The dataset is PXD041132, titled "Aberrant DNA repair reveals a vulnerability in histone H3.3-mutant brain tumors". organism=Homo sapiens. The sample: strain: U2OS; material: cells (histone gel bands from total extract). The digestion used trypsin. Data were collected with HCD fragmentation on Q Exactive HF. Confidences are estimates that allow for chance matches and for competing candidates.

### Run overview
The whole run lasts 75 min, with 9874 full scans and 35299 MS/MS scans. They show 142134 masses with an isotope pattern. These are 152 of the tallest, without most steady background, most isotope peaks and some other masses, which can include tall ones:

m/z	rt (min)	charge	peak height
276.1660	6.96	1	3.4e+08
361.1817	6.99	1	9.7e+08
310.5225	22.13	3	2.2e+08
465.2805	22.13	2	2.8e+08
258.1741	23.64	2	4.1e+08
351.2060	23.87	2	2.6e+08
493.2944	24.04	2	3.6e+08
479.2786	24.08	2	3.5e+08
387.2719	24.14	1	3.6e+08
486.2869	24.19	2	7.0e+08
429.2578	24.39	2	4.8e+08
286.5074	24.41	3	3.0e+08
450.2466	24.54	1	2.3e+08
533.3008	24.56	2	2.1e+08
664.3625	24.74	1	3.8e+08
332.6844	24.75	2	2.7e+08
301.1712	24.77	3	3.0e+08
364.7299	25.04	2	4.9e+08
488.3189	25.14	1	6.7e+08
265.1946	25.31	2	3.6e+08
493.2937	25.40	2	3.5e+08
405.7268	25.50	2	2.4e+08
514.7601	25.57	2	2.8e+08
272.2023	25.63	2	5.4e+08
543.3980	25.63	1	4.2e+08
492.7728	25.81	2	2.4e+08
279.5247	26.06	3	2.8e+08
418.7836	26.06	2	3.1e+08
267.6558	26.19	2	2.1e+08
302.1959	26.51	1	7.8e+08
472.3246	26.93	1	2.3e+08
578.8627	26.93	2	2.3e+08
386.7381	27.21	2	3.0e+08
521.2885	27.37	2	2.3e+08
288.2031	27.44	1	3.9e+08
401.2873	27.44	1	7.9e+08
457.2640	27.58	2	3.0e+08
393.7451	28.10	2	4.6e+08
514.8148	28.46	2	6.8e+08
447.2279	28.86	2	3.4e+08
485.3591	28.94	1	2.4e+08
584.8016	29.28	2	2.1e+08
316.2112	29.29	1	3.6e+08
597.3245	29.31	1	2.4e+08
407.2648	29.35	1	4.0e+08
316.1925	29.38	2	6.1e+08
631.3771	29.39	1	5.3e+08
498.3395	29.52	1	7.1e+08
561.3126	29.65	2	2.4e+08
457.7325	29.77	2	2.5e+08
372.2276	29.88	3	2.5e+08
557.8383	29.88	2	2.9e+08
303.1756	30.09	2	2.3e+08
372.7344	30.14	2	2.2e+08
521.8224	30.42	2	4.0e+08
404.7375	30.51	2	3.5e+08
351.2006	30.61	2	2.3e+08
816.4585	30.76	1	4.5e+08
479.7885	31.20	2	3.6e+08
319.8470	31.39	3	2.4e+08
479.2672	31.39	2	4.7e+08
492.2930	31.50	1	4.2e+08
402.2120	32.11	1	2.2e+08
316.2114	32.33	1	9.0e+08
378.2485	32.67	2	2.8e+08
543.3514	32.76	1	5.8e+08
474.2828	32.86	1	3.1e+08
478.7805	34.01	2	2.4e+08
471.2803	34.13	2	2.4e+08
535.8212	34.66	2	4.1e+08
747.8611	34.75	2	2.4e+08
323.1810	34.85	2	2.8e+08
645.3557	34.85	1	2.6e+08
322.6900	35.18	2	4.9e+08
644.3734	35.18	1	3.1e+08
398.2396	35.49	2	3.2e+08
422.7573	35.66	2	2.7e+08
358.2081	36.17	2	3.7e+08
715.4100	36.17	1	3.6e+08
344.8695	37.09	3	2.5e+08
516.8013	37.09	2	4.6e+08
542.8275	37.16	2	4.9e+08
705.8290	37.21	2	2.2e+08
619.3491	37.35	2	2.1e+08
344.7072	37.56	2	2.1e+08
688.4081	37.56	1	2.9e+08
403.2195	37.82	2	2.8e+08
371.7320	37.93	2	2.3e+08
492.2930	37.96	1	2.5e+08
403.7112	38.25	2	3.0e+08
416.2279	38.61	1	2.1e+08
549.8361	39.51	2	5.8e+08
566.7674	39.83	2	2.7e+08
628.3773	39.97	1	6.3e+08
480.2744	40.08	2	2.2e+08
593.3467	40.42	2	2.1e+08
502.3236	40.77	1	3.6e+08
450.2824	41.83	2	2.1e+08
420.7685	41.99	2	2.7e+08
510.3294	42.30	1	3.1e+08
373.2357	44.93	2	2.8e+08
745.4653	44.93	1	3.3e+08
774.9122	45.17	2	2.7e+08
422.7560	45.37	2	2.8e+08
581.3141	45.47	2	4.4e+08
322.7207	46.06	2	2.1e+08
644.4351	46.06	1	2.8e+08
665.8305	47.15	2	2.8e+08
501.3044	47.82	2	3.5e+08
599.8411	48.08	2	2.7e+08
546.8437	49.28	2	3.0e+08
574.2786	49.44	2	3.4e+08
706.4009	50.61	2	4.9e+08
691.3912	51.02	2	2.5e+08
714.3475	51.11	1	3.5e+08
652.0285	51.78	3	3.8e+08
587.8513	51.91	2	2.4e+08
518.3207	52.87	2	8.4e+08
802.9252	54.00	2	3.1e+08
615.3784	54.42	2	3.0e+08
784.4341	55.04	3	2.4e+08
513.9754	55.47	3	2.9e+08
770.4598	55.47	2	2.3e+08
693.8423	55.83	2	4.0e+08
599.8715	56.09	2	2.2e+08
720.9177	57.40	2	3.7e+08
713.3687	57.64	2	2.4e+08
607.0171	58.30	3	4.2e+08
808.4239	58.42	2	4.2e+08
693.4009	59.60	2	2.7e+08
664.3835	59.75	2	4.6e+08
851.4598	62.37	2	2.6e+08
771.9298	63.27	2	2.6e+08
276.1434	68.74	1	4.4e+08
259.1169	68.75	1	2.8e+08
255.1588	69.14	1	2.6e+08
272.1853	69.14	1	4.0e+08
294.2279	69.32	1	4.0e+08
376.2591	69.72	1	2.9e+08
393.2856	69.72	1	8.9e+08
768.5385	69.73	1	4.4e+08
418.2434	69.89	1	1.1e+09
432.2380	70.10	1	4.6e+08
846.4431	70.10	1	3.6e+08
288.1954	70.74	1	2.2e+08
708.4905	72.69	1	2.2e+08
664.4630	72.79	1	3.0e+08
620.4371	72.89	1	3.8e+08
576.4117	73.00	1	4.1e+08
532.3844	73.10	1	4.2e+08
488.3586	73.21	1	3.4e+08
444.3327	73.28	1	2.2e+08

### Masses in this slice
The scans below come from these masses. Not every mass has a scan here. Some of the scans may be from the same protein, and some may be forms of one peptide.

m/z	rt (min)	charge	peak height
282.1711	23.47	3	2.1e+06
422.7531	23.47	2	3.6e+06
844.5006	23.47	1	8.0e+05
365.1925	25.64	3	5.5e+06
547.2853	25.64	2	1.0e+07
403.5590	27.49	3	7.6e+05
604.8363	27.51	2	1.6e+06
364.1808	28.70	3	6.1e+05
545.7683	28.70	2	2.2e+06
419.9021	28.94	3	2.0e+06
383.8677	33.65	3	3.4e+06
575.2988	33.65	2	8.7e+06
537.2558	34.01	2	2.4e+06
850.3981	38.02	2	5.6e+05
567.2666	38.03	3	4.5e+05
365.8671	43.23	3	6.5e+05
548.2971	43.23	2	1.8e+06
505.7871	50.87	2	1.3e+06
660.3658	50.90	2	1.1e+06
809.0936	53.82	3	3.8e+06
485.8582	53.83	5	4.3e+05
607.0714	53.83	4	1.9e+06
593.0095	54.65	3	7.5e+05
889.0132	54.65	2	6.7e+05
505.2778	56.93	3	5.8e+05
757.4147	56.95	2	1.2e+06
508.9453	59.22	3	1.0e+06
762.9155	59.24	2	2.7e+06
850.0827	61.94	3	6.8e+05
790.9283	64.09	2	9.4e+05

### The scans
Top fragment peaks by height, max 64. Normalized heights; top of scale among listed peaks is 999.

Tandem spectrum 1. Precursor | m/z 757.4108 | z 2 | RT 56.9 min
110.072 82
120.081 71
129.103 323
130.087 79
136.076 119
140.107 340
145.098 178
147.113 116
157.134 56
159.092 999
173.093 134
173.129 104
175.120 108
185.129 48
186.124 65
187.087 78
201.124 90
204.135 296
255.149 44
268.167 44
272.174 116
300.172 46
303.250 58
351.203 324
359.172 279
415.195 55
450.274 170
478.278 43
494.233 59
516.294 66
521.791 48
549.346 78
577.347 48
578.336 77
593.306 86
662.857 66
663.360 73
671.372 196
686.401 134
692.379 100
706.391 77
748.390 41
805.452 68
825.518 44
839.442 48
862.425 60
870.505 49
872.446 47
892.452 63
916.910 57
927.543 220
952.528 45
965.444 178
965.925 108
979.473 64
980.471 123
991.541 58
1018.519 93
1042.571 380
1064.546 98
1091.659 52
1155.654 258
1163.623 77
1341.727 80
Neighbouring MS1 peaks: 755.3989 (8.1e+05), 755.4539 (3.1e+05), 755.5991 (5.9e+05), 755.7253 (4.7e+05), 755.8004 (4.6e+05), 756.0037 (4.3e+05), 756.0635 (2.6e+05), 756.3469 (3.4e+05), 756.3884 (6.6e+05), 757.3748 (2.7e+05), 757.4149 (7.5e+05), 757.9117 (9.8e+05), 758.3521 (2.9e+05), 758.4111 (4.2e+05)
Fragment assignments: 147.113 = y1; 204.135 = y2; 351.203 = y3; 450.274 = y4; 549.346 = y5; 686.401 = y6; 927.543 = y8; 1042.571 = y9; 521.791 = y9(2+); 1155.654 = y10; 578.336 = y10(2+); 1341.727 = y11; 671.372 = y11(2+); 173.093 = b2; 359.172 = b3; 1064.546 = b9; 1163.623 = b10; 129.103 = y1-H2O; 130.087 = y1-NH3; 186.124 = y2-H2O; 662.857 = y11-NH3(2+); 145.098 = a2; 272.174 = WL-CO internal; 300.172 = WL internal; 478.278 = GK(+56.03)HV internal; 110.072 = imm(H); 120.081 = imm(F); 159.092 = imm(W); 663.360 = y11-NH3(2+) isotope
Putative peptide: TAWLDGK(+56.03)HVVFGK
How sure: 0.90
From: Peptidyl-prolyl cis-trans isomerase B (PPIB, P23284)

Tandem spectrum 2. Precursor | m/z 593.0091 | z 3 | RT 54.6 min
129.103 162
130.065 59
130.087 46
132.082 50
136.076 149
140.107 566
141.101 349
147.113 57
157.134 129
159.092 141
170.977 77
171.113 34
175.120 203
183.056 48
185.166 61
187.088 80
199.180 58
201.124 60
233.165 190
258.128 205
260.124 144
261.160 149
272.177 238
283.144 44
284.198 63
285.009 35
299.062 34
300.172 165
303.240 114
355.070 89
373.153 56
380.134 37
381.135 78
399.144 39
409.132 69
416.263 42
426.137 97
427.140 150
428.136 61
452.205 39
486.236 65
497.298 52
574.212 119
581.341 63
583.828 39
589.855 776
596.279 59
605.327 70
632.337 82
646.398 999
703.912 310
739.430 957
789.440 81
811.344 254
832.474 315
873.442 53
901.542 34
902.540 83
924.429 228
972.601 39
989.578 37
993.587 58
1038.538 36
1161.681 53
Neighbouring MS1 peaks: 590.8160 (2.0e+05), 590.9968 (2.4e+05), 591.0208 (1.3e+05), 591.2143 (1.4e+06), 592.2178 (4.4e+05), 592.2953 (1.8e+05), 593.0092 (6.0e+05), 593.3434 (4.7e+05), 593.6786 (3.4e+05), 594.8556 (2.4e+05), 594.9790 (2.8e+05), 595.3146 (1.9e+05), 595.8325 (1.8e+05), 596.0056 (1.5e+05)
Fragment assignments: 175.120 = y1; 589.855 = y10(2+); 646.398 = y11(2+); 703.912 = y12(2+); 739.430 = y13(2+); 832.474 = y14(2+); 300.172 = b2; 486.236 = b4; 993.587 = y8-NH3; 497.298 = y8-NH3(2+); 1161.681 = y10-NH3; 581.341 = y10-NH3(2+); 272.177 = a2; 373.153 = WAD internal; 159.092 = imm(W)
Putative peptide: IWADIPAPK(+56.03)RGEIVR
How sure: 0.35
Could also be: none of these (0.65)
From: Alpha-aminoadipic semialdehyde dehydrogenase (ALDH7A1, P49419), if the peptide is right

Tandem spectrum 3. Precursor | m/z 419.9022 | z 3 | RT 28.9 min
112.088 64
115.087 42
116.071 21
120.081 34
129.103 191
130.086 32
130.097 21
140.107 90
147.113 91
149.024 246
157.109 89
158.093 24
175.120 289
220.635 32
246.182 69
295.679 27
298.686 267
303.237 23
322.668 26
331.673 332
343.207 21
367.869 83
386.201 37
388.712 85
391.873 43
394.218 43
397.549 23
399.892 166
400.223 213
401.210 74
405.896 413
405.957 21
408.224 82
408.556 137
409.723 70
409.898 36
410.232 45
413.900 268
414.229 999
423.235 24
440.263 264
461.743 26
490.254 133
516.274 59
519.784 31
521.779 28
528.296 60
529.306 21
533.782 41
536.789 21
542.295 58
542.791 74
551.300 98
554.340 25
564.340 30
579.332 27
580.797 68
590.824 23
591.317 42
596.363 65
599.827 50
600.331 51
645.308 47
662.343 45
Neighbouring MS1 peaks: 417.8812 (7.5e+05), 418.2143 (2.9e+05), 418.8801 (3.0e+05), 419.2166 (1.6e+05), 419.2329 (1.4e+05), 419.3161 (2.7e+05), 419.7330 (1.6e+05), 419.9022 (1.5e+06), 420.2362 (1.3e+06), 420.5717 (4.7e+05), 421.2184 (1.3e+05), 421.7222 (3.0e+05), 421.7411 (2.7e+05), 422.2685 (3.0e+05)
Fragment assignments: 175.120 = y1; 343.207 = y3; 440.263 = y4; 220.635 = y4(2+); 596.363 = y5; 298.686 = y5(2+); 551.300 = y9(2+); 367.869 = y9(3+); 662.343 = b5; 331.673 = b5(2+); 409.723 = b6(2+); 542.295 = b9(2+); 157.109 = y1-H2O; 158.093 = y1-NH3; 423.235 = y4-NH3; 579.332 = y5-NH3; 542.791 = y9-NH3(2+); 645.308 = b5-NH3; 322.668 = b5-H2O(2+); 401.210 = b6-NH3(2+); 533.782 = b9-NH3(2+); 413.900 = precursor-H2O(3+); 414.229 = precursor-NH3(3+); 112.088 = imm(R-NH3); 120.081 = imm(F)
Putative peptide: RSRFDRPPAR
How sure: 0.99
From: Serine/arginine-rich splicing factor 7 (SRSF7, Q16629)

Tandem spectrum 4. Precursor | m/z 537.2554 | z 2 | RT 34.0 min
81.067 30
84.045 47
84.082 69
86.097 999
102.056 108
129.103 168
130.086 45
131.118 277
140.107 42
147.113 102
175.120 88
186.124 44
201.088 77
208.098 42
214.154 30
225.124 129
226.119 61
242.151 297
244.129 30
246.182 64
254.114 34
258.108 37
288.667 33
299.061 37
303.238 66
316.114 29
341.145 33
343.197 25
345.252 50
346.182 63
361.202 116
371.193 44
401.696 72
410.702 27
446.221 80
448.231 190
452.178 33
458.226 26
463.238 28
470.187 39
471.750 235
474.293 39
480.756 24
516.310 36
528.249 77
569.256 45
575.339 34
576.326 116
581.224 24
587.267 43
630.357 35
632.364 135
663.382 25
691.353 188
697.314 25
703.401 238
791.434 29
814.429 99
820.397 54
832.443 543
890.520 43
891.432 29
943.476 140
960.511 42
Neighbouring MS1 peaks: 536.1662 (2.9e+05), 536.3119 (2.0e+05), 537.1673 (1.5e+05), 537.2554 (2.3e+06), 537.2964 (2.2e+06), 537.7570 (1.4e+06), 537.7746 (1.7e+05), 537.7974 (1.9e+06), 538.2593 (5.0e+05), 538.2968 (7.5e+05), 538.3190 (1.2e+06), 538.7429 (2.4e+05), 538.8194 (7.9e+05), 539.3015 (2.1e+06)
Fragment assignments: 175.120 = y1; 361.202 = y2; 448.231 = y3; 576.326 = y4; 288.667 = y4(2+); 691.353 = y5; 346.182 = y5(2+); 820.397 = y6; 410.702 = y6(2+); 891.432 = y7; 446.221 = y7(2+); 254.114 = b3; 401.696 = y6-H2O(2+); 84.045 = a1; 226.119 = a3; 528.249 = precursor-H2O(2+); 316.114 = AED internal; 84.082 = imm(K-NH3); 102.056 = imm(E)
Putative peptide: (-17.03)-QAAEDKSWR
How sure: 0.99
From: Serine/threonine-protein phosphatase 2A 65 kDa regulatory subunit A alpha isoform (PPP2R1A, P30153) (or a close relative)
Likely also present: IQEAGTEVVK (2+, m/z 537.30): 147.113 = y1; 242.151 = b2; 246.182 = y2; 345.252 = y3; 371.193 = b3; 474.293 = y4; 575.339 = y5; 632.364 = y6; 703.401 = y7; 832.443 = y8

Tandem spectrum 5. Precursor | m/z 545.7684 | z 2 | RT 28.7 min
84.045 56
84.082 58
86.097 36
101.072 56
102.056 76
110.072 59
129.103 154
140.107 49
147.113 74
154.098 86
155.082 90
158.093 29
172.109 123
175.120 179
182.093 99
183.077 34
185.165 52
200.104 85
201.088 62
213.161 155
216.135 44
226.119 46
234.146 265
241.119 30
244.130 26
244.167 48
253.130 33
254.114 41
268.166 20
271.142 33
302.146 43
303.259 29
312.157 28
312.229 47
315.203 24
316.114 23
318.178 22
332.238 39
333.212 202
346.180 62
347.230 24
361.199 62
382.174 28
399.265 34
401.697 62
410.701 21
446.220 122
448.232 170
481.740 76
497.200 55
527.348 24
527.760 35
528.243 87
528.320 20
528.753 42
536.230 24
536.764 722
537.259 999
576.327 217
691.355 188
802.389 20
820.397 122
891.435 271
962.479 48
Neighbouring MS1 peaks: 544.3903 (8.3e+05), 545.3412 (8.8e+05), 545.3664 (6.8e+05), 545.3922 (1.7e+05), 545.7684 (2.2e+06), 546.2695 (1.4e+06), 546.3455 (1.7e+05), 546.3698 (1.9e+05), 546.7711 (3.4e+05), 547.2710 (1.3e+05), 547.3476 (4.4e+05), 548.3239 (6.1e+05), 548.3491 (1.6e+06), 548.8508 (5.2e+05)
Against scan 4, the neutral mass is about 17.03 Da heavier. Shared peaks include that scan's y3, y4, y5, y5(2+), y6, y6(2+), y7 and y7(2+). Shifted by that mass: that scan's b3 to 271.142.
Fragment assignments: 175.120 = y1; 361.199 = y2; 448.232 = y3; 576.327 = y4; 691.355 = y5; 346.180 = y5(2+); 820.397 = y6; 410.701 = y6(2+); 891.435 = y7; 446.220 = y7(2+); 962.479 = y8; 481.740 = y8(2+); 200.104 = b2; 271.142 = b3; 158.093 = y1-NH3; 802.389 = y6-H2O; 401.697 = y6-H2O(2+); 182.093 = b2-H2O; 183.077 = b2-NH3; 253.130 = b3-H2O; 254.114 = b3-NH3; 382.174 = b4-H2O; 497.200 = b5-H2O; 101.072 = a1; 172.109 = a2; 536.764 = precursor-H2O(2+); 537.259 = precursor-NH3(2+); 201.088 = AE internal; 216.135 = KS internal; 244.130 = DK internal; 316.114 = AED internal; 84.045 = imm(E-H2O); 84.082 = imm(K-NH3); 102.056 = imm(E)
Putative peptide: QAAEDKSWR
How sure: 0.99
From: Serine/threonine-protein phosphatase 2A 65 kDa regulatory subunit A alpha isoform (PPP2R1A, P30153) (or a close relative)

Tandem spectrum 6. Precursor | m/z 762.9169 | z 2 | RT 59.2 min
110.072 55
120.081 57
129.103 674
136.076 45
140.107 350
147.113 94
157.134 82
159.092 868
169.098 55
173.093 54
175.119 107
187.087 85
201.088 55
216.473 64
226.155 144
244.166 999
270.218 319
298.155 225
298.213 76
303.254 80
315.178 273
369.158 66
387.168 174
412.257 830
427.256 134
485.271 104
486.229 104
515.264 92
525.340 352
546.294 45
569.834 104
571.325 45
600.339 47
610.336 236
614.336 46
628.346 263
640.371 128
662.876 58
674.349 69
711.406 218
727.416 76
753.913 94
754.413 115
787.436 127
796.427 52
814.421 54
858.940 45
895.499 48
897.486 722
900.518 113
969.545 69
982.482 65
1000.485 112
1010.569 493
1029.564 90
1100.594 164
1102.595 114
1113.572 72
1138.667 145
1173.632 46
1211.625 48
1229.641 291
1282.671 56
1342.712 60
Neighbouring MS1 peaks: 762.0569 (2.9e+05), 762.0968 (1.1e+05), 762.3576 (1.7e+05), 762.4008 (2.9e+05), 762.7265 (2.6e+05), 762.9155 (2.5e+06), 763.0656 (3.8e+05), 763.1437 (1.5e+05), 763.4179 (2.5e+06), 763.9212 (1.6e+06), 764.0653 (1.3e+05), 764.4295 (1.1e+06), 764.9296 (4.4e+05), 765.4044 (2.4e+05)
Fragment assignments: 147.113 = y1; 244.166 = y2; 412.257 = y4; 525.340 = y5; 640.371 = y6; 711.406 = y7; 897.486 = y8; 1010.569 = y9; 1138.667 = y10; 569.834 = y10(2+); 662.876 = y11(2+); 201.088 = b2; 387.168 = b3; 515.264 = b4; 628.346 = b5; 814.421 = b6; 1000.485 = b8; 1113.572 = b9; 129.103 = y1-H2O; 226.155 = y2-H2O; 369.158 = b3-H2O; 610.336 = b5-H2O; 982.482 = b8-H2O; 173.093 = a2; 753.913 = precursor-H2O(2+); 169.098 = PA internal; 159.092 = imm(W); 754.413 = precursor-H2O(2+) isotope
Putative peptide: EAWKIWADIPAPK
How sure: 0.99
From: Alpha-aminoadipic semialdehyde dehydrogenase (ALDH7A1, P49419)

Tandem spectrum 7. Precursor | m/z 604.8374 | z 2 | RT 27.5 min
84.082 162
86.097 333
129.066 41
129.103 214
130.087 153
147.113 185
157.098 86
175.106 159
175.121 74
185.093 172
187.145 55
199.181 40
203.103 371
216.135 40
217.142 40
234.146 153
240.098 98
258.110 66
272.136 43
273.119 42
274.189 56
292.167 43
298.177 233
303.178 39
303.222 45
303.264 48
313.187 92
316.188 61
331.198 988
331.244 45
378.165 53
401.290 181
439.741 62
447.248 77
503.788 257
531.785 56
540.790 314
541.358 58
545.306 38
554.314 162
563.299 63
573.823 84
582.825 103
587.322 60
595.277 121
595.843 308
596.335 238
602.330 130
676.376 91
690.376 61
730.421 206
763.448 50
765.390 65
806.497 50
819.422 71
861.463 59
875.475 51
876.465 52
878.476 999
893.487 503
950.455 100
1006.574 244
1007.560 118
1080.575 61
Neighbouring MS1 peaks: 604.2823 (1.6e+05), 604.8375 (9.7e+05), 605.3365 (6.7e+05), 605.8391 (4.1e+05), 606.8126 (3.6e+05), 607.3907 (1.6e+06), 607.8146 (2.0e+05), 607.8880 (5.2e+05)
Fragment assignments: 147.113 = y1; 234.146 = y2; 331.198 = y3; 602.330 = y5; 730.421 = y6; 893.487 = y7; 447.248 = y7(2+); 1006.574 = y8; 503.788 = y8(2+); 554.314 = y9(2+); 203.103 = b2; 316.188 = b3; 763.448 = b6; 878.476 = b7; 439.741 = b7(2+); 531.785 = b9(2+); 129.103 = y1-H2O; 130.087 = y1-NH3; 216.135 = y2-H2O; 313.187 = y3-H2O; 875.475 = y7-H2O; 876.465 = y7-NH3; 545.306 = y9-H2O(2+); 185.093 = b2-H2O; 298.177 = b3-H2O; 175.106 = a2; 272.136 = RD internal; 292.167 = YK internal; 563.299 = YKRD internal; 84.082 = imm(K-NH3); 86.097 = imm(L/I)
Putative peptide: TTIYKRDPSK
How sure: 0.99
From: Proliferation-associated protein 2G4 (PA2G4, Q9UQ80)

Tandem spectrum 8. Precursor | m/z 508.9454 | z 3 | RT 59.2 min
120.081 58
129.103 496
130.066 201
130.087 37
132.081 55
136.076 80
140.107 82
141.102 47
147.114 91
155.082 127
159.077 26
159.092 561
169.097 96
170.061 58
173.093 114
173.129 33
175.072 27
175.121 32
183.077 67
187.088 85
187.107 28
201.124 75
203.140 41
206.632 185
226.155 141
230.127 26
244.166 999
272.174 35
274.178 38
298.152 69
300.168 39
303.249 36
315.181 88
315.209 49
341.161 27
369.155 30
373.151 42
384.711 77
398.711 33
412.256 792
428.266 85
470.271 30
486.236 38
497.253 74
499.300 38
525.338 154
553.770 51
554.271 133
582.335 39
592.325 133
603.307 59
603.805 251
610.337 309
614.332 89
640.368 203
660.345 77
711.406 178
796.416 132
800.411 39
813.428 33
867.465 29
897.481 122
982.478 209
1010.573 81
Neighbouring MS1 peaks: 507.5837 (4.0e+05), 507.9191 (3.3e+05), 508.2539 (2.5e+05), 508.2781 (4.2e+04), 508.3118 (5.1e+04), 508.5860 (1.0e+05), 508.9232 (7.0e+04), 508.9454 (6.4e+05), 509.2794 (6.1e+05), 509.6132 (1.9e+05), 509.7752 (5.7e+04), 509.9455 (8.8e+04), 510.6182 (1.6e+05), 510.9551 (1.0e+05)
Same neutral mass as scan 6, at another charge and at about the same time. Shared peaks include that scan's y1, y2, y4, y5, y6, y7, y8 and y9.
Fragment assignments: 147.114 = y1; 244.166 = y2; 412.256 = y4; 206.632 = y4(2+); 525.338 = y5; 640.368 = y6; 711.406 = y7; 897.481 = y8; 1010.573 = y9; 129.103 = y1-H2O; 130.087 = y1-NH3; 226.155 = y2-H2O; 183.077 = b2-H2O; 369.155 = b3-H2O; 497.253 = b4-H2O; 610.337 = b5-H2O; 796.416 = b6-H2O; 398.711 = b6-H2O(2+); 982.478 = b8-H2O; 173.093 = a2; 141.102 = PA-CO internal; 169.097 = PA internal; 315.181 = WK internal; 373.151 = WAD internal; 428.266 = WKI internal; 486.236 = IWAD internal; 499.300 = AWKI internal; 159.092 = imm(W)
Putative peptide: EAWKIWADIPAPK
How sure: 0.99
From: Alpha-aminoadipic semialdehyde dehydrogenase (ALDH7A1, P49419)

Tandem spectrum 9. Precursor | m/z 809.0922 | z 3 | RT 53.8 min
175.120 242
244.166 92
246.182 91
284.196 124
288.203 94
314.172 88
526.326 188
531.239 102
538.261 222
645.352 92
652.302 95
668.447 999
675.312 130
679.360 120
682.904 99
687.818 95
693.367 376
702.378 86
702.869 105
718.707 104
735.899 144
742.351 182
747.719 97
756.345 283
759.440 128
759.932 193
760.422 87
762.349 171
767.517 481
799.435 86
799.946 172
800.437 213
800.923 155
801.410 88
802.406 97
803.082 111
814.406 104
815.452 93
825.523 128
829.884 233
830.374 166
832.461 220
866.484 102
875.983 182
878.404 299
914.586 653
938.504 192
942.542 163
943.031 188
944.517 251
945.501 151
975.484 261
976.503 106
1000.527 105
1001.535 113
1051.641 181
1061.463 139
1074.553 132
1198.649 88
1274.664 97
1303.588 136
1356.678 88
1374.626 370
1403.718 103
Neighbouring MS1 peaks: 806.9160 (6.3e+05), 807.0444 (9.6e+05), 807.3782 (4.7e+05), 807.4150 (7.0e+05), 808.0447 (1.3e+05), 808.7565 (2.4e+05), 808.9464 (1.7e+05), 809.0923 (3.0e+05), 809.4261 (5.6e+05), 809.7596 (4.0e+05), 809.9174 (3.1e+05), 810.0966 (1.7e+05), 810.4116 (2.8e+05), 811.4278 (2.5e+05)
Fragment assignments: 175.120 = y1; 668.447 = y5; 767.517 = y6; 914.586 = y7; 1051.641 = y8; 526.326 = y8(2+); 682.904 = y11(2+); 832.461 = y14(2+); 875.983 = y15(2+); 944.517 = y16(2+); 718.707 = y18(3+); 747.719 = y19(3+); 538.261 = b5; 675.312 = b6; 762.349 = b7; 1061.463 = b10; 531.239 = b10(2+); 1303.588 = b12; 652.302 = b12(2+); 1374.626 = b13; 687.818 = b13(2+); 756.345 = b14(2+); 829.884 = b15(2+); 1000.527 = y17-NH3(2+); 975.484 = b18-H2O(2+); 244.166 = a3; 803.082 = precursor-H2O(3+); 284.196 = VK(+56.03) internal; 314.172 = LEA internal
Putative peptide: AISHEHSPSDLEAHFVPLVK(+56.03)R
How sure: 0.90
From: Serine/threonine-protein phosphatase 2A 65 kDa regulatory subunit A alpha isoform (PPP2R1A, P30153)

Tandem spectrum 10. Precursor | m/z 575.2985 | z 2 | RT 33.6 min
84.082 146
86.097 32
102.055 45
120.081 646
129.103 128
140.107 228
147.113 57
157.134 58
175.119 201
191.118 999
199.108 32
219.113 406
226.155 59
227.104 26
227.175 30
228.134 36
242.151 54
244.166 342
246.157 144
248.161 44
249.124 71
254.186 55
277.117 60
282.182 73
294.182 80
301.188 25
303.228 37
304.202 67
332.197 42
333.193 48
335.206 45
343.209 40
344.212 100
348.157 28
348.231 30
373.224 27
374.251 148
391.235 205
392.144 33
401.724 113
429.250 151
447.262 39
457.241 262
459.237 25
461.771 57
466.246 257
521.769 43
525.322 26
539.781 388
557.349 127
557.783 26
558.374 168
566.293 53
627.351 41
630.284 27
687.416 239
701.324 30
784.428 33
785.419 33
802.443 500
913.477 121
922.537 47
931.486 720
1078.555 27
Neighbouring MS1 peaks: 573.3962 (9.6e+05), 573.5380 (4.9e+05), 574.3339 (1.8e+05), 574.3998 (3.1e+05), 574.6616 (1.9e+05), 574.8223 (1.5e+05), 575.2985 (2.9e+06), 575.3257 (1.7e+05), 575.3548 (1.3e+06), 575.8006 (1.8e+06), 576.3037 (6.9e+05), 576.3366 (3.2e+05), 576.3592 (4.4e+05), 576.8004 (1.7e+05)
Fragment assignments: 175.119 = y1; 246.157 = y2; 374.251 = y3; 558.374 = y4; 687.416 = y5; 344.212 = y5(2+); 802.443 = y6; 401.724 = y6(2+); 931.486 = y7; 466.246 = y7(2+); 1078.555 = y8; 539.781 = y8(2+); 219.113 = b2; 348.157 = b3; 335.206 = y5-H2O(2+); 784.428 = y6-H2O; 785.419 = y6-NH3; 913.477 = y7-H2O; 457.241 = y7-H2O(2+); 191.118 = a2; 566.293 = precursor-H2O(2+); 249.124 = FE-CO internal; 277.117 = FE internal; 392.144 = FED internal; 84.082 = imm(K-NH3); 102.055 = imm(E); 120.081 = imm(F)
Putative peptide: AFEDEK(+56.03)KAR
How sure: 0.90
From: Proliferation-associated protein 2G4 (PA2G4, Q9UQ80)

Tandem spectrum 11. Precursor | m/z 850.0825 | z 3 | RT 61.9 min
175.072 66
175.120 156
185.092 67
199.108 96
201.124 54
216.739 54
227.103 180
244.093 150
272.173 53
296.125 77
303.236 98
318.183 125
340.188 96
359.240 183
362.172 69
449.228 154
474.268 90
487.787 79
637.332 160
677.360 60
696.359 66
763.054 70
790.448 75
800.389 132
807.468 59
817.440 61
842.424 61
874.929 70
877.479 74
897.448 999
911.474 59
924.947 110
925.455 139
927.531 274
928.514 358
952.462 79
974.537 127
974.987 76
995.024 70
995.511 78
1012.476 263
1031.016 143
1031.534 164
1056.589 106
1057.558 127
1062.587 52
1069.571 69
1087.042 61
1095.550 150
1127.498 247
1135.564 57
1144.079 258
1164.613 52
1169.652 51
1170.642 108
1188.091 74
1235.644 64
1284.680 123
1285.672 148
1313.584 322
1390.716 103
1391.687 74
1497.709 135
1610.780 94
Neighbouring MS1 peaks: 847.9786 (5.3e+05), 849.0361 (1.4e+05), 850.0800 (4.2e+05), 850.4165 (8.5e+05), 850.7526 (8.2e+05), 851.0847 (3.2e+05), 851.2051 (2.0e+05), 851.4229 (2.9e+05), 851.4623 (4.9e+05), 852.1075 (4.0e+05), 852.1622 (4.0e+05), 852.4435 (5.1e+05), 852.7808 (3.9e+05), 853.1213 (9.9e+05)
Fragment assignments: 175.120 = y1; 359.240 = y3; 474.268 = y4; 637.332 = y5; 800.389 = y6; 897.448 = y7; 449.228 = y7(2+); 1012.476 = y8; 1127.498 = y9; 1313.584 = y10; 1497.709 = y11; 1610.780 = y12; 924.947 = y14(2+); 1031.016 = y16(2+); 1095.550 = y17(2+); 1144.079 = y18(2+); 763.054 = y18(3+); 175.072 = b2; 874.929 = b15(2+); 1087.042 = y17-NH3(2+); 1135.564 = y18-NH3(2+); 244.093 = b3-H2O; 185.092 = SP internal; 199.108 = PE-CO internal; 201.124 = VT internal; 227.103 = PE internal; 340.188 = PEL internal; 677.360 = PELVTH internal; 925.455 = y14(2+) isotope
Putative peptide: SSSPELVTHLK(+56.03)WDDPYYDIAR
How sure: 0.90
From: Rho GTPase-activating protein 1 (ARHGAP1, Q07960)

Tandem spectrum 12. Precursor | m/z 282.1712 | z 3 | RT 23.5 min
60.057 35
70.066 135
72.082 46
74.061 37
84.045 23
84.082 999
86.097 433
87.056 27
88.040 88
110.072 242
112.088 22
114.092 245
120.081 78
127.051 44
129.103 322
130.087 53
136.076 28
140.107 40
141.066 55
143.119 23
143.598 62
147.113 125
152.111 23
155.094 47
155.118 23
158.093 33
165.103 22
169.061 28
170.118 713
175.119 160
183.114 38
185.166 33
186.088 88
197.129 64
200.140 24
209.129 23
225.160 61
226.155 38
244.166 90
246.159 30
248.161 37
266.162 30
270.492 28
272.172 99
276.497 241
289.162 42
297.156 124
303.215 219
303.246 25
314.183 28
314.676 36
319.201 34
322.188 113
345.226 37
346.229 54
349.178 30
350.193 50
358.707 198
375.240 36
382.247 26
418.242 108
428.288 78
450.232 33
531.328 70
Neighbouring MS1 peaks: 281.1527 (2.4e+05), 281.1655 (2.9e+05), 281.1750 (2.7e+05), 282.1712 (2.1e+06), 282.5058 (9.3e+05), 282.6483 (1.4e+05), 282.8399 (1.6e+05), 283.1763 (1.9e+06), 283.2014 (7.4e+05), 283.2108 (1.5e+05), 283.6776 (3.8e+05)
Fragment assignments: 175.119 = y1; 303.215 = y2; 152.111 = y2(2+); 418.242 = y3; 531.328 = y4; 358.707 = y6(2+); 200.140 = b2; 314.183 = b3; 158.093 = y1-NH3; 143.598 = y2-NH3(2+); 314.676 = y5-NH3(2+); 350.193 = y6-NH3(2+); 183.114 = b2-NH3; 297.156 = b3-NH3; 276.497 = precursor-NH3(3+); 84.082 = imm(K-NH3); 86.097 = imm(L/I); 87.056 = imm(N); 88.040 = imm(D); 112.088 = imm(R-NH3)
Putative peptide: KANLDKR
How sure: 0.99
From: eIF5-mimic protein 1 (BZW2, Q9Y6E2)

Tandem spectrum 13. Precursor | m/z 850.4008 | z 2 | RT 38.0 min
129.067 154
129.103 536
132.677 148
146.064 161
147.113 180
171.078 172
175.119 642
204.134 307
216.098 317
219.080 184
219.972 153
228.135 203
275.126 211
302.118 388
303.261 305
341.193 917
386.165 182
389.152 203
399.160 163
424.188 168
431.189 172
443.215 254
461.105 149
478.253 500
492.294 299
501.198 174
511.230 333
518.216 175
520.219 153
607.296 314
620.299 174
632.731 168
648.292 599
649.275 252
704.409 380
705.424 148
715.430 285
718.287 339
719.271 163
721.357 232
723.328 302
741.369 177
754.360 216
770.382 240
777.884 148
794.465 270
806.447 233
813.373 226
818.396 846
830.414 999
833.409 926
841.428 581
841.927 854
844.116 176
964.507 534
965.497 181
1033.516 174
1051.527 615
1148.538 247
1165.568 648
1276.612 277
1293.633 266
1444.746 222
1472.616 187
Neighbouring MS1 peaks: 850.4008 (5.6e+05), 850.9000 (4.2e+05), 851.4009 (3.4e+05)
Fragment assignments: 147.113 = y1; 204.134 = y2; 341.193 = y3; 478.253 = y4; 607.296 = y5; 754.360 = y6; 964.507 = y8; 1051.527 = y9; 1165.568 = y10; 1293.633 = y11; 741.369 = y13(2+); 219.080 = b2; 129.103 = y1-H2O; 833.409 = y7-H2O; 1033.516 = y9-H2O; 1148.538 = y10-NH3; 1276.612 = y11-NH3; 302.118 = b3-H2O; 389.152 = b4-H2O; 718.287 = b7-H2O; 719.271 = b7-NH3; 431.189 = TSQN internal; 511.230 = PFEH internal; 648.292 = PFEHH internal
Putative peptide: MSTSQNSIPFEHHGK
How sure: 0.98
From: Isoform 2 of Casein kinase I isoform delta (CSNK1D, P48730-2)

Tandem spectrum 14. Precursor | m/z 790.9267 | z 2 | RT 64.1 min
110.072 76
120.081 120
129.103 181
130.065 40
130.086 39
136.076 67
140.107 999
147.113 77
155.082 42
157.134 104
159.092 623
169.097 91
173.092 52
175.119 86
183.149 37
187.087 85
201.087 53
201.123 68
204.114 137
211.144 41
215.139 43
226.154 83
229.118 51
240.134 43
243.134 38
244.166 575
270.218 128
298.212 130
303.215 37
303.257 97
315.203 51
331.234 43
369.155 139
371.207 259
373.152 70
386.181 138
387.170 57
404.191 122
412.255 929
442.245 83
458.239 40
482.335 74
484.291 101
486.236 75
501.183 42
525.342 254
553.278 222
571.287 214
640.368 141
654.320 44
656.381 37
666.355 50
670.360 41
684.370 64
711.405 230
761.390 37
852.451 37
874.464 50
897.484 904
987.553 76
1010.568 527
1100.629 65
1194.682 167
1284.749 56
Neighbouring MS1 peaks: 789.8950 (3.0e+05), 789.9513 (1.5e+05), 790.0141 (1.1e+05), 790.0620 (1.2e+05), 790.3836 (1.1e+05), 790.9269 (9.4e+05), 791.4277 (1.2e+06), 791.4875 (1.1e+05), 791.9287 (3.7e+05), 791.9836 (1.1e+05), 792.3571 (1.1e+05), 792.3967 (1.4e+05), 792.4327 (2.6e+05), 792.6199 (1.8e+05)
Relative to scan 6, this peptide measures about 56.02 Da heavier. Shared peaks include that scan's y1, y2, y4, y5, y6, y7, y8 and y9. Shifted by that mass: that scan's b4 to 571.287, b5 to 684.370, y10 to 1194.682.
Fragment assignments: 147.113 = y1; 244.166 = y2; 315.203 = y3; 412.255 = y4; 525.342 = y5; 640.368 = y6; 711.405 = y7; 897.484 = y8; 1010.568 = y9; 1194.682 = y10; 201.087 = b2; 387.170 = b3; 571.287 = b4; 684.370 = b5; 129.103 = y1-H2O; 130.086 = y1-NH3; 226.154 = y2-H2O; 369.155 = b3-H2O; 553.278 = b4-H2O; 666.355 = b5-H2O; 852.451 = b6-H2O; 173.092 = a2; 656.381 = a5; 169.097 = PA internal; 183.149 = IP-CO internal; 201.123 = DI-CO internal; 211.144 = IP internal; 229.118 = DI internal; 270.218 = K(+56.03)I-CO internal; 298.212 = K(+56.03)I internal; 371.207 = WK(+56.03) internal; 373.152 = WAD internal; 442.245 = AWK(+56.03) internal; 484.291 = WK(+56.03)I internal; 486.236 = IWAD internal; 159.092 = imm(W)
Putative peptide: EAWK(+56.03)IWADIPAPK
How sure: 0.90
From: Alpha-aminoadipic semialdehyde dehydrogenase (ALDH7A1, P49419)

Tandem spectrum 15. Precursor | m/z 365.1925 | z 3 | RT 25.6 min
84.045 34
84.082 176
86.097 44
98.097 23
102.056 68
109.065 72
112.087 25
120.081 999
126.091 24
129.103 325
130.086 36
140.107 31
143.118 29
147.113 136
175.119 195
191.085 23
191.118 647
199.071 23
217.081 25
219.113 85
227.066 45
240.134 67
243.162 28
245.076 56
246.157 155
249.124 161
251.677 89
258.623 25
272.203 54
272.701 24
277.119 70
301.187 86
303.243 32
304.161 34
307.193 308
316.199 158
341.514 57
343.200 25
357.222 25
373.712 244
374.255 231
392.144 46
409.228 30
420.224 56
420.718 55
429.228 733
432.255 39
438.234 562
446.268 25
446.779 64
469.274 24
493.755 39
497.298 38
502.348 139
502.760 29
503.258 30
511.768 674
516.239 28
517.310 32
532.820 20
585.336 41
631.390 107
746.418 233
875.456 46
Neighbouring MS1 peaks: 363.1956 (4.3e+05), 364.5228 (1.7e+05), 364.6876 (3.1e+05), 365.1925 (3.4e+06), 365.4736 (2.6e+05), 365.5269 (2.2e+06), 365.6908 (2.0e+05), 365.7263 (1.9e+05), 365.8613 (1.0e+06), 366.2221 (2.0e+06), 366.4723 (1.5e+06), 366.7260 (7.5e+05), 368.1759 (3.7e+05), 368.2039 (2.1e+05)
Compared with scan 10, the neutral mass is about 56.03 Da lighter. The peaks in common include scan 10's b2, y1, y2 and y3. Shifted by that mass, divided by the ion's charge: that scan's y4 to 502.348, y5 to 631.390, y5(2+) to 316.199, y6 to 746.418, y6(2+) to 373.712.
Fragment assignments: 175.119 = y1; 246.157 = y2; 374.255 = y3; 502.348 = y4; 251.677 = y4(2+); 631.390 = y5; 316.199 = y5(2+); 746.418 = y6; 373.712 = y6(2+); 875.456 = y7; 438.234 = y7(2+); 511.768 = y8(2+); 341.514 = y8(3+); 219.113 = b2; 357.222 = y3-NH3; 243.162 = y4-NH3(2+); 307.193 = y5-H2O(2+); 429.228 = y7-H2O(2+); 502.760 = y8-H2O(2+); 503.258 = y8-NH3(2+); 191.118 = a2; 217.081 = ED-CO internal; 227.066 = ED-H2O internal; 245.076 = ED internal; 249.124 = FE-CO internal; 277.119 = FE internal; 392.144 = FED internal; 84.045 = imm(E-H2O); 84.082 = imm(K-NH3); 102.056 = imm(E); 112.087 = imm(R-NH3); 120.081 = imm(F)
Putative peptide: AFEDEKKAR
How sure: 0.99
From: Proliferation-associated protein 2G4 (PA2G4, Q9UQ80)

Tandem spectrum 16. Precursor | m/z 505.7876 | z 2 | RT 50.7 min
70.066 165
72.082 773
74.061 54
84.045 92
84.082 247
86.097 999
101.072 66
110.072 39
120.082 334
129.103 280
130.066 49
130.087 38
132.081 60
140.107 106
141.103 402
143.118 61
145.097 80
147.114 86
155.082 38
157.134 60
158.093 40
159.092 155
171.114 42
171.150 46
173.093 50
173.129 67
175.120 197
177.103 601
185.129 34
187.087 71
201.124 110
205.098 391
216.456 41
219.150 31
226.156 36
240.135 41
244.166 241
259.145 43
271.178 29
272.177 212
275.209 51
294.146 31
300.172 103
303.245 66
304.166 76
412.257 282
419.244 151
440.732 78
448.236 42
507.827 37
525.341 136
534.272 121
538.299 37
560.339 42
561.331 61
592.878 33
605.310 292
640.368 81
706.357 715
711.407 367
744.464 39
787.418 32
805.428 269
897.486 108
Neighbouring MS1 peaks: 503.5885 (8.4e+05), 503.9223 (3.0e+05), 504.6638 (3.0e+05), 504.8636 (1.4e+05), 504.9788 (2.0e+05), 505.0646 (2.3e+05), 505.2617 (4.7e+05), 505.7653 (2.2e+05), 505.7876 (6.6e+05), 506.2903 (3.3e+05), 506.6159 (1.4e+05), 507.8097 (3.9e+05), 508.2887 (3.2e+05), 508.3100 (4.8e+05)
Compared with scan 8, this peptide measures about 514.25 Da lighter. Shared peaks include scan 8's y1, y2, y4, y5, y6, y7 and y8.
Fragment assignments: 147.114 = y1; 244.166 = y2; 412.257 = y4; 525.341 = y5; 640.368 = y6; 711.407 = y7; 897.486 = y8; 300.172 = b2; 129.103 = y1-H2O; 130.087 = y1-NH3; 226.156 = y2-H2O; 440.732 = y8-NH3(2+); 272.177 = a2; 70.066 = imm(P); 84.082 = imm(K-NH3); 86.097 = imm(L/I); 159.092 = imm(W)
Putative peptide: IWADIPAPK
How sure: 0.99
From: Alpha-aminoadipic semialdehyde dehydrogenase (ALDH7A1, P49419)
Likely also present: GFVTADMIR (2+, m/z 505.26): 175.120 = y1; 205.098 = b2; 304.166 = b3; 419.244 = y3; 534.272 = y4; 605.310 = y5; 706.357 = y6; 805.428 = y7

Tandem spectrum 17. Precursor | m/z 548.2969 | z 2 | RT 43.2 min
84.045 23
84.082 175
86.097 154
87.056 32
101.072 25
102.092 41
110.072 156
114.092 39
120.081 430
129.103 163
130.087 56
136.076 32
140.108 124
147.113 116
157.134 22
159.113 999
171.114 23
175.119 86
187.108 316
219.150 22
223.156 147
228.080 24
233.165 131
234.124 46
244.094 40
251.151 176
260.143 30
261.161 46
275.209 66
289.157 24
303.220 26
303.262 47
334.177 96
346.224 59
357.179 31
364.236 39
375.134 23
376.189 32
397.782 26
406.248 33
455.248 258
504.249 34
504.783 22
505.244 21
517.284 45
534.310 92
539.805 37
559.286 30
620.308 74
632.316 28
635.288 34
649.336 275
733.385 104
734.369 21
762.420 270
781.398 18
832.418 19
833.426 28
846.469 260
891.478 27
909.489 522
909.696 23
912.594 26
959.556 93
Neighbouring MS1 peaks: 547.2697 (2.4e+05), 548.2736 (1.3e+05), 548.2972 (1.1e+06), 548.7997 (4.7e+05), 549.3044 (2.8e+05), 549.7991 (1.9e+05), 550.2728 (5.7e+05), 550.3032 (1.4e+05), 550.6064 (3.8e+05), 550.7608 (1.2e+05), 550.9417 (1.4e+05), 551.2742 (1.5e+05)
Fragment assignments: 147.113 = y1; 275.209 = y2; 406.248 = y3; 534.310 = y4; 649.336 = y5; 762.420 = y6; 909.489 = y7; 455.248 = y7(2+); 504.783 = y8(2+); 187.108 = b2; 334.177 = b3; 129.103 = y1-H2O; 130.087 = y1-NH3; 517.284 = y4-NH3; 891.478 = y7-H2O; 159.113 = a2; 233.165 = FL-CO internal; 244.094 = DQ internal; 260.143 = MK internal; 261.161 = FL internal; 357.179 = LDQ internal; 375.134 = DQM internal; 376.189 = FLD internal; 504.249 = FLDQ internal; 84.045 = imm(Q-NH3); 84.082 = imm(K-NH3); 86.097 = imm(L/I); 101.072 = imm(Q); 120.081 = imm(F)
Putative peptide: SVFLDQMKK
How sure: 0.99
From: eIF5-mimic protein 1 (BZW2, Q9Y6E2)

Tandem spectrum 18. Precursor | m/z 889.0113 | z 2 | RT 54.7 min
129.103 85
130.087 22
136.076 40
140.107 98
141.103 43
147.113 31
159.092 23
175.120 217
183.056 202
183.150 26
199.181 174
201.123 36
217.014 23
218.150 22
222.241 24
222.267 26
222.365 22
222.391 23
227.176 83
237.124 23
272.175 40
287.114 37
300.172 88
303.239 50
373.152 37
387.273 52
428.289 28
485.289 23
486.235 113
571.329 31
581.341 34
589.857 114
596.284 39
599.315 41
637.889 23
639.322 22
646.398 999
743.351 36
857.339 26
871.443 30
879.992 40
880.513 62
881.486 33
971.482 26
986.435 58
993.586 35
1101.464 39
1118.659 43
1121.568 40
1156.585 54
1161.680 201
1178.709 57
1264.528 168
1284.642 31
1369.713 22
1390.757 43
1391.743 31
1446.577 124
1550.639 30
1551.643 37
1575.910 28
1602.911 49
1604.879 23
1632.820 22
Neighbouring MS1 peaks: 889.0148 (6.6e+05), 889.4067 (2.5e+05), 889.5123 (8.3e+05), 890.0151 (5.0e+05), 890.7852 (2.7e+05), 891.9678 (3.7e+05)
Fragment assignments: 175.120 = y1; 387.273 = y3; 1178.709 = y10; 589.857 = y10(2+); 646.398 = y11(2+); 300.172 = b2; 486.235 = b4; 599.315 = b5; 1390.757 = b12; 1602.911 = b14; 993.586 = y8-NH3; 1161.680 = y10-NH3; 581.341 = y10-NH3(2+); 637.889 = y11-NH3(2+); 272.175 = a2; 571.329 = a5; 373.152 = WAD internal; 159.092 = imm(W)
Putative peptide: IWADIPAPK(+56.03)RGEIVR
How sure: 0.35
Could also be: none of these (0.65)
From: Alpha-aminoadipic semialdehyde dehydrogenase (ALDH7A1, P49419), if the peptide is right

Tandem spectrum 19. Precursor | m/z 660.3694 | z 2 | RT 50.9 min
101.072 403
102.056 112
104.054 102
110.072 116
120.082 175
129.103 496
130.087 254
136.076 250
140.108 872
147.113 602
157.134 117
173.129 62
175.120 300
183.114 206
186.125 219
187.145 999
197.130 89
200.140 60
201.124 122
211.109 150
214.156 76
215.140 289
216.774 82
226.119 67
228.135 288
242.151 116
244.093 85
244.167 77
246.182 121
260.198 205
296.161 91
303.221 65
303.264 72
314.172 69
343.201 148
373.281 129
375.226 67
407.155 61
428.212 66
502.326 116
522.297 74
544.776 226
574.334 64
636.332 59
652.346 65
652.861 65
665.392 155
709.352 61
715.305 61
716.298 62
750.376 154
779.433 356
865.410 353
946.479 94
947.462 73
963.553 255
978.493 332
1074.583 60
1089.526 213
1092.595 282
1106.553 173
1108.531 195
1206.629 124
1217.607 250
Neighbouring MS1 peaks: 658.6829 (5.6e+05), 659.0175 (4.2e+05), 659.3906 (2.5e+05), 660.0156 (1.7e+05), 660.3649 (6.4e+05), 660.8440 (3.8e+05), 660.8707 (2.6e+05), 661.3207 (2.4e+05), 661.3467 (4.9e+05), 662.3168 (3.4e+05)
Fragment assignments: 147.113 = y1; 260.198 = y2; 373.281 = y3; 502.326 = y4; 665.392 = y5; 779.433 = y6; 963.553 = y7; 1092.595 = y8; 1206.629 = y9; 228.135 = b2; 947.462 = b7; 129.103 = y1-H2O; 130.087 = y1-NH3; 1074.583 = y8-H2O; 211.109 = b2-NH3; 200.140 = a2; 407.155 = NYE internal; 428.212 = NEK(+56.03) internal; 102.056 = imm(E); 136.076 = imm(Y)
Putative peptide: LNEK(+56.03)NYELLK
How sure: 0.90
From: V-type proton ATPase subunit H (ATP6V1H, Q9UI12)

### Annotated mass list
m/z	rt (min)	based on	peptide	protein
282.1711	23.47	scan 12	KANLDKR	BZW2
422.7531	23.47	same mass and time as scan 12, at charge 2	KANLDKR	BZW2
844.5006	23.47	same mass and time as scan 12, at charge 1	KANLDKR	BZW2
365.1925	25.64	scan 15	AFEDEKKAR	PA2G4
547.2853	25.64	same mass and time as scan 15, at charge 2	AFEDEKKAR	PA2G4
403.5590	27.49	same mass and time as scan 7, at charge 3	TTIYKRDPSK	PA2G4
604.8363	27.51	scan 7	TTIYKRDPSK	PA2G4
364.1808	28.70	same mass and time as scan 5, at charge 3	QAAEDKSWR	PPP2R1A (or a close relative)
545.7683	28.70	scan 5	QAAEDKSWR	PPP2R1A (or a close relative)
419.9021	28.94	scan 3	RSRFDRPPAR	SRSF7
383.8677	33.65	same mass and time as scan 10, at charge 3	AFEDEK(+56.03)KAR	PA2G4
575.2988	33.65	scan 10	AFEDEK(+56.03)KAR	PA2G4
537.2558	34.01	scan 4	(-17.03)-QAAEDKSWR	PPP2R1A (or a close relative)
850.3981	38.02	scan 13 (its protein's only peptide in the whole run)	MSTSQNSIPFEHHGK	CSNK1D (rests on one peptide)
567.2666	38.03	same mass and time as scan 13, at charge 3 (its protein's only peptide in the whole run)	MSTSQNSIPFEHHGK	CSNK1D (rests on one peptide)
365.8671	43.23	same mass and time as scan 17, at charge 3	SVFLDQMKK	BZW2
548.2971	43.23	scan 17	SVFLDQMKK	BZW2
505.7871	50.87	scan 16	IWADIPAPK	ALDH7A1
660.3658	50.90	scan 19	LNEK(+56.03)NYELLK	ATP6V1H
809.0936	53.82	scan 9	AISHEHSPSDLEAHFVPLVK(+56.03)R	PPP2R1A
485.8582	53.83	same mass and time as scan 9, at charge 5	AISHEHSPSDLEAHFVPLVK(+56.03)R	PPP2R1A
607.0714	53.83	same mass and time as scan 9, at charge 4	AISHEHSPSDLEAHFVPLVK(+56.03)R	PPP2R1A
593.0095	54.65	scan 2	IWADIPAPK(+56.03)RGEIVR (only a guess)	ALDH7A1, if the peptide is right
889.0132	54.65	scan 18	IWADIPAPK(+56.03)RGEIVR (only a guess)	ALDH7A1, if the peptide is right
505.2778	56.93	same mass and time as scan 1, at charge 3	TAWLDGK(+56.03)HVVFGK	PPIB
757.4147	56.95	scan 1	TAWLDGK(+56.03)HVVFGK	PPIB
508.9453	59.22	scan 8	EAWKIWADIPAPK	ALDH7A1
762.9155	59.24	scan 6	EAWKIWADIPAPK	ALDH7A1
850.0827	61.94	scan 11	SSSPELVTHLK(+56.03)WDDPYYDIAR	ARHGAP1
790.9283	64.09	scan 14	EAWK(+56.03)IWADIPAPK	ALDH7A1

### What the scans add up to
- Scans 4, 5 and 9: 2 peptides of Serine/threonine-protein phosphatase 2A 65 kDa regulatory subunit A alpha isoform (PPP2R1A, P30153). These scans cover residues 114-134 and 250-258 of its 589 residues. 1 of the peptides could also come from a close relative.
- Scans 6, 8, 14 and 16: 2 peptides of Alpha-aminoadipic semialdehyde dehydrogenase (ALDH7A1, P49419). These scans cover residues 97-109 of its 539 residues. Scans 2 and 18 may belong here too.
- Scans 7, 10 and 15: 2 peptides of Proliferation-associated protein 2G4 (PA2G4, Q9UQ80). These scans cover residues 244-253 and 282-290 of its 394 residues.
- Scans 12 and 17: 2 peptides of eIF5-mimic protein 1 (BZW2, Q9Y6E2). These scans cover residues 209-215 and 392-400 of its 419 residues.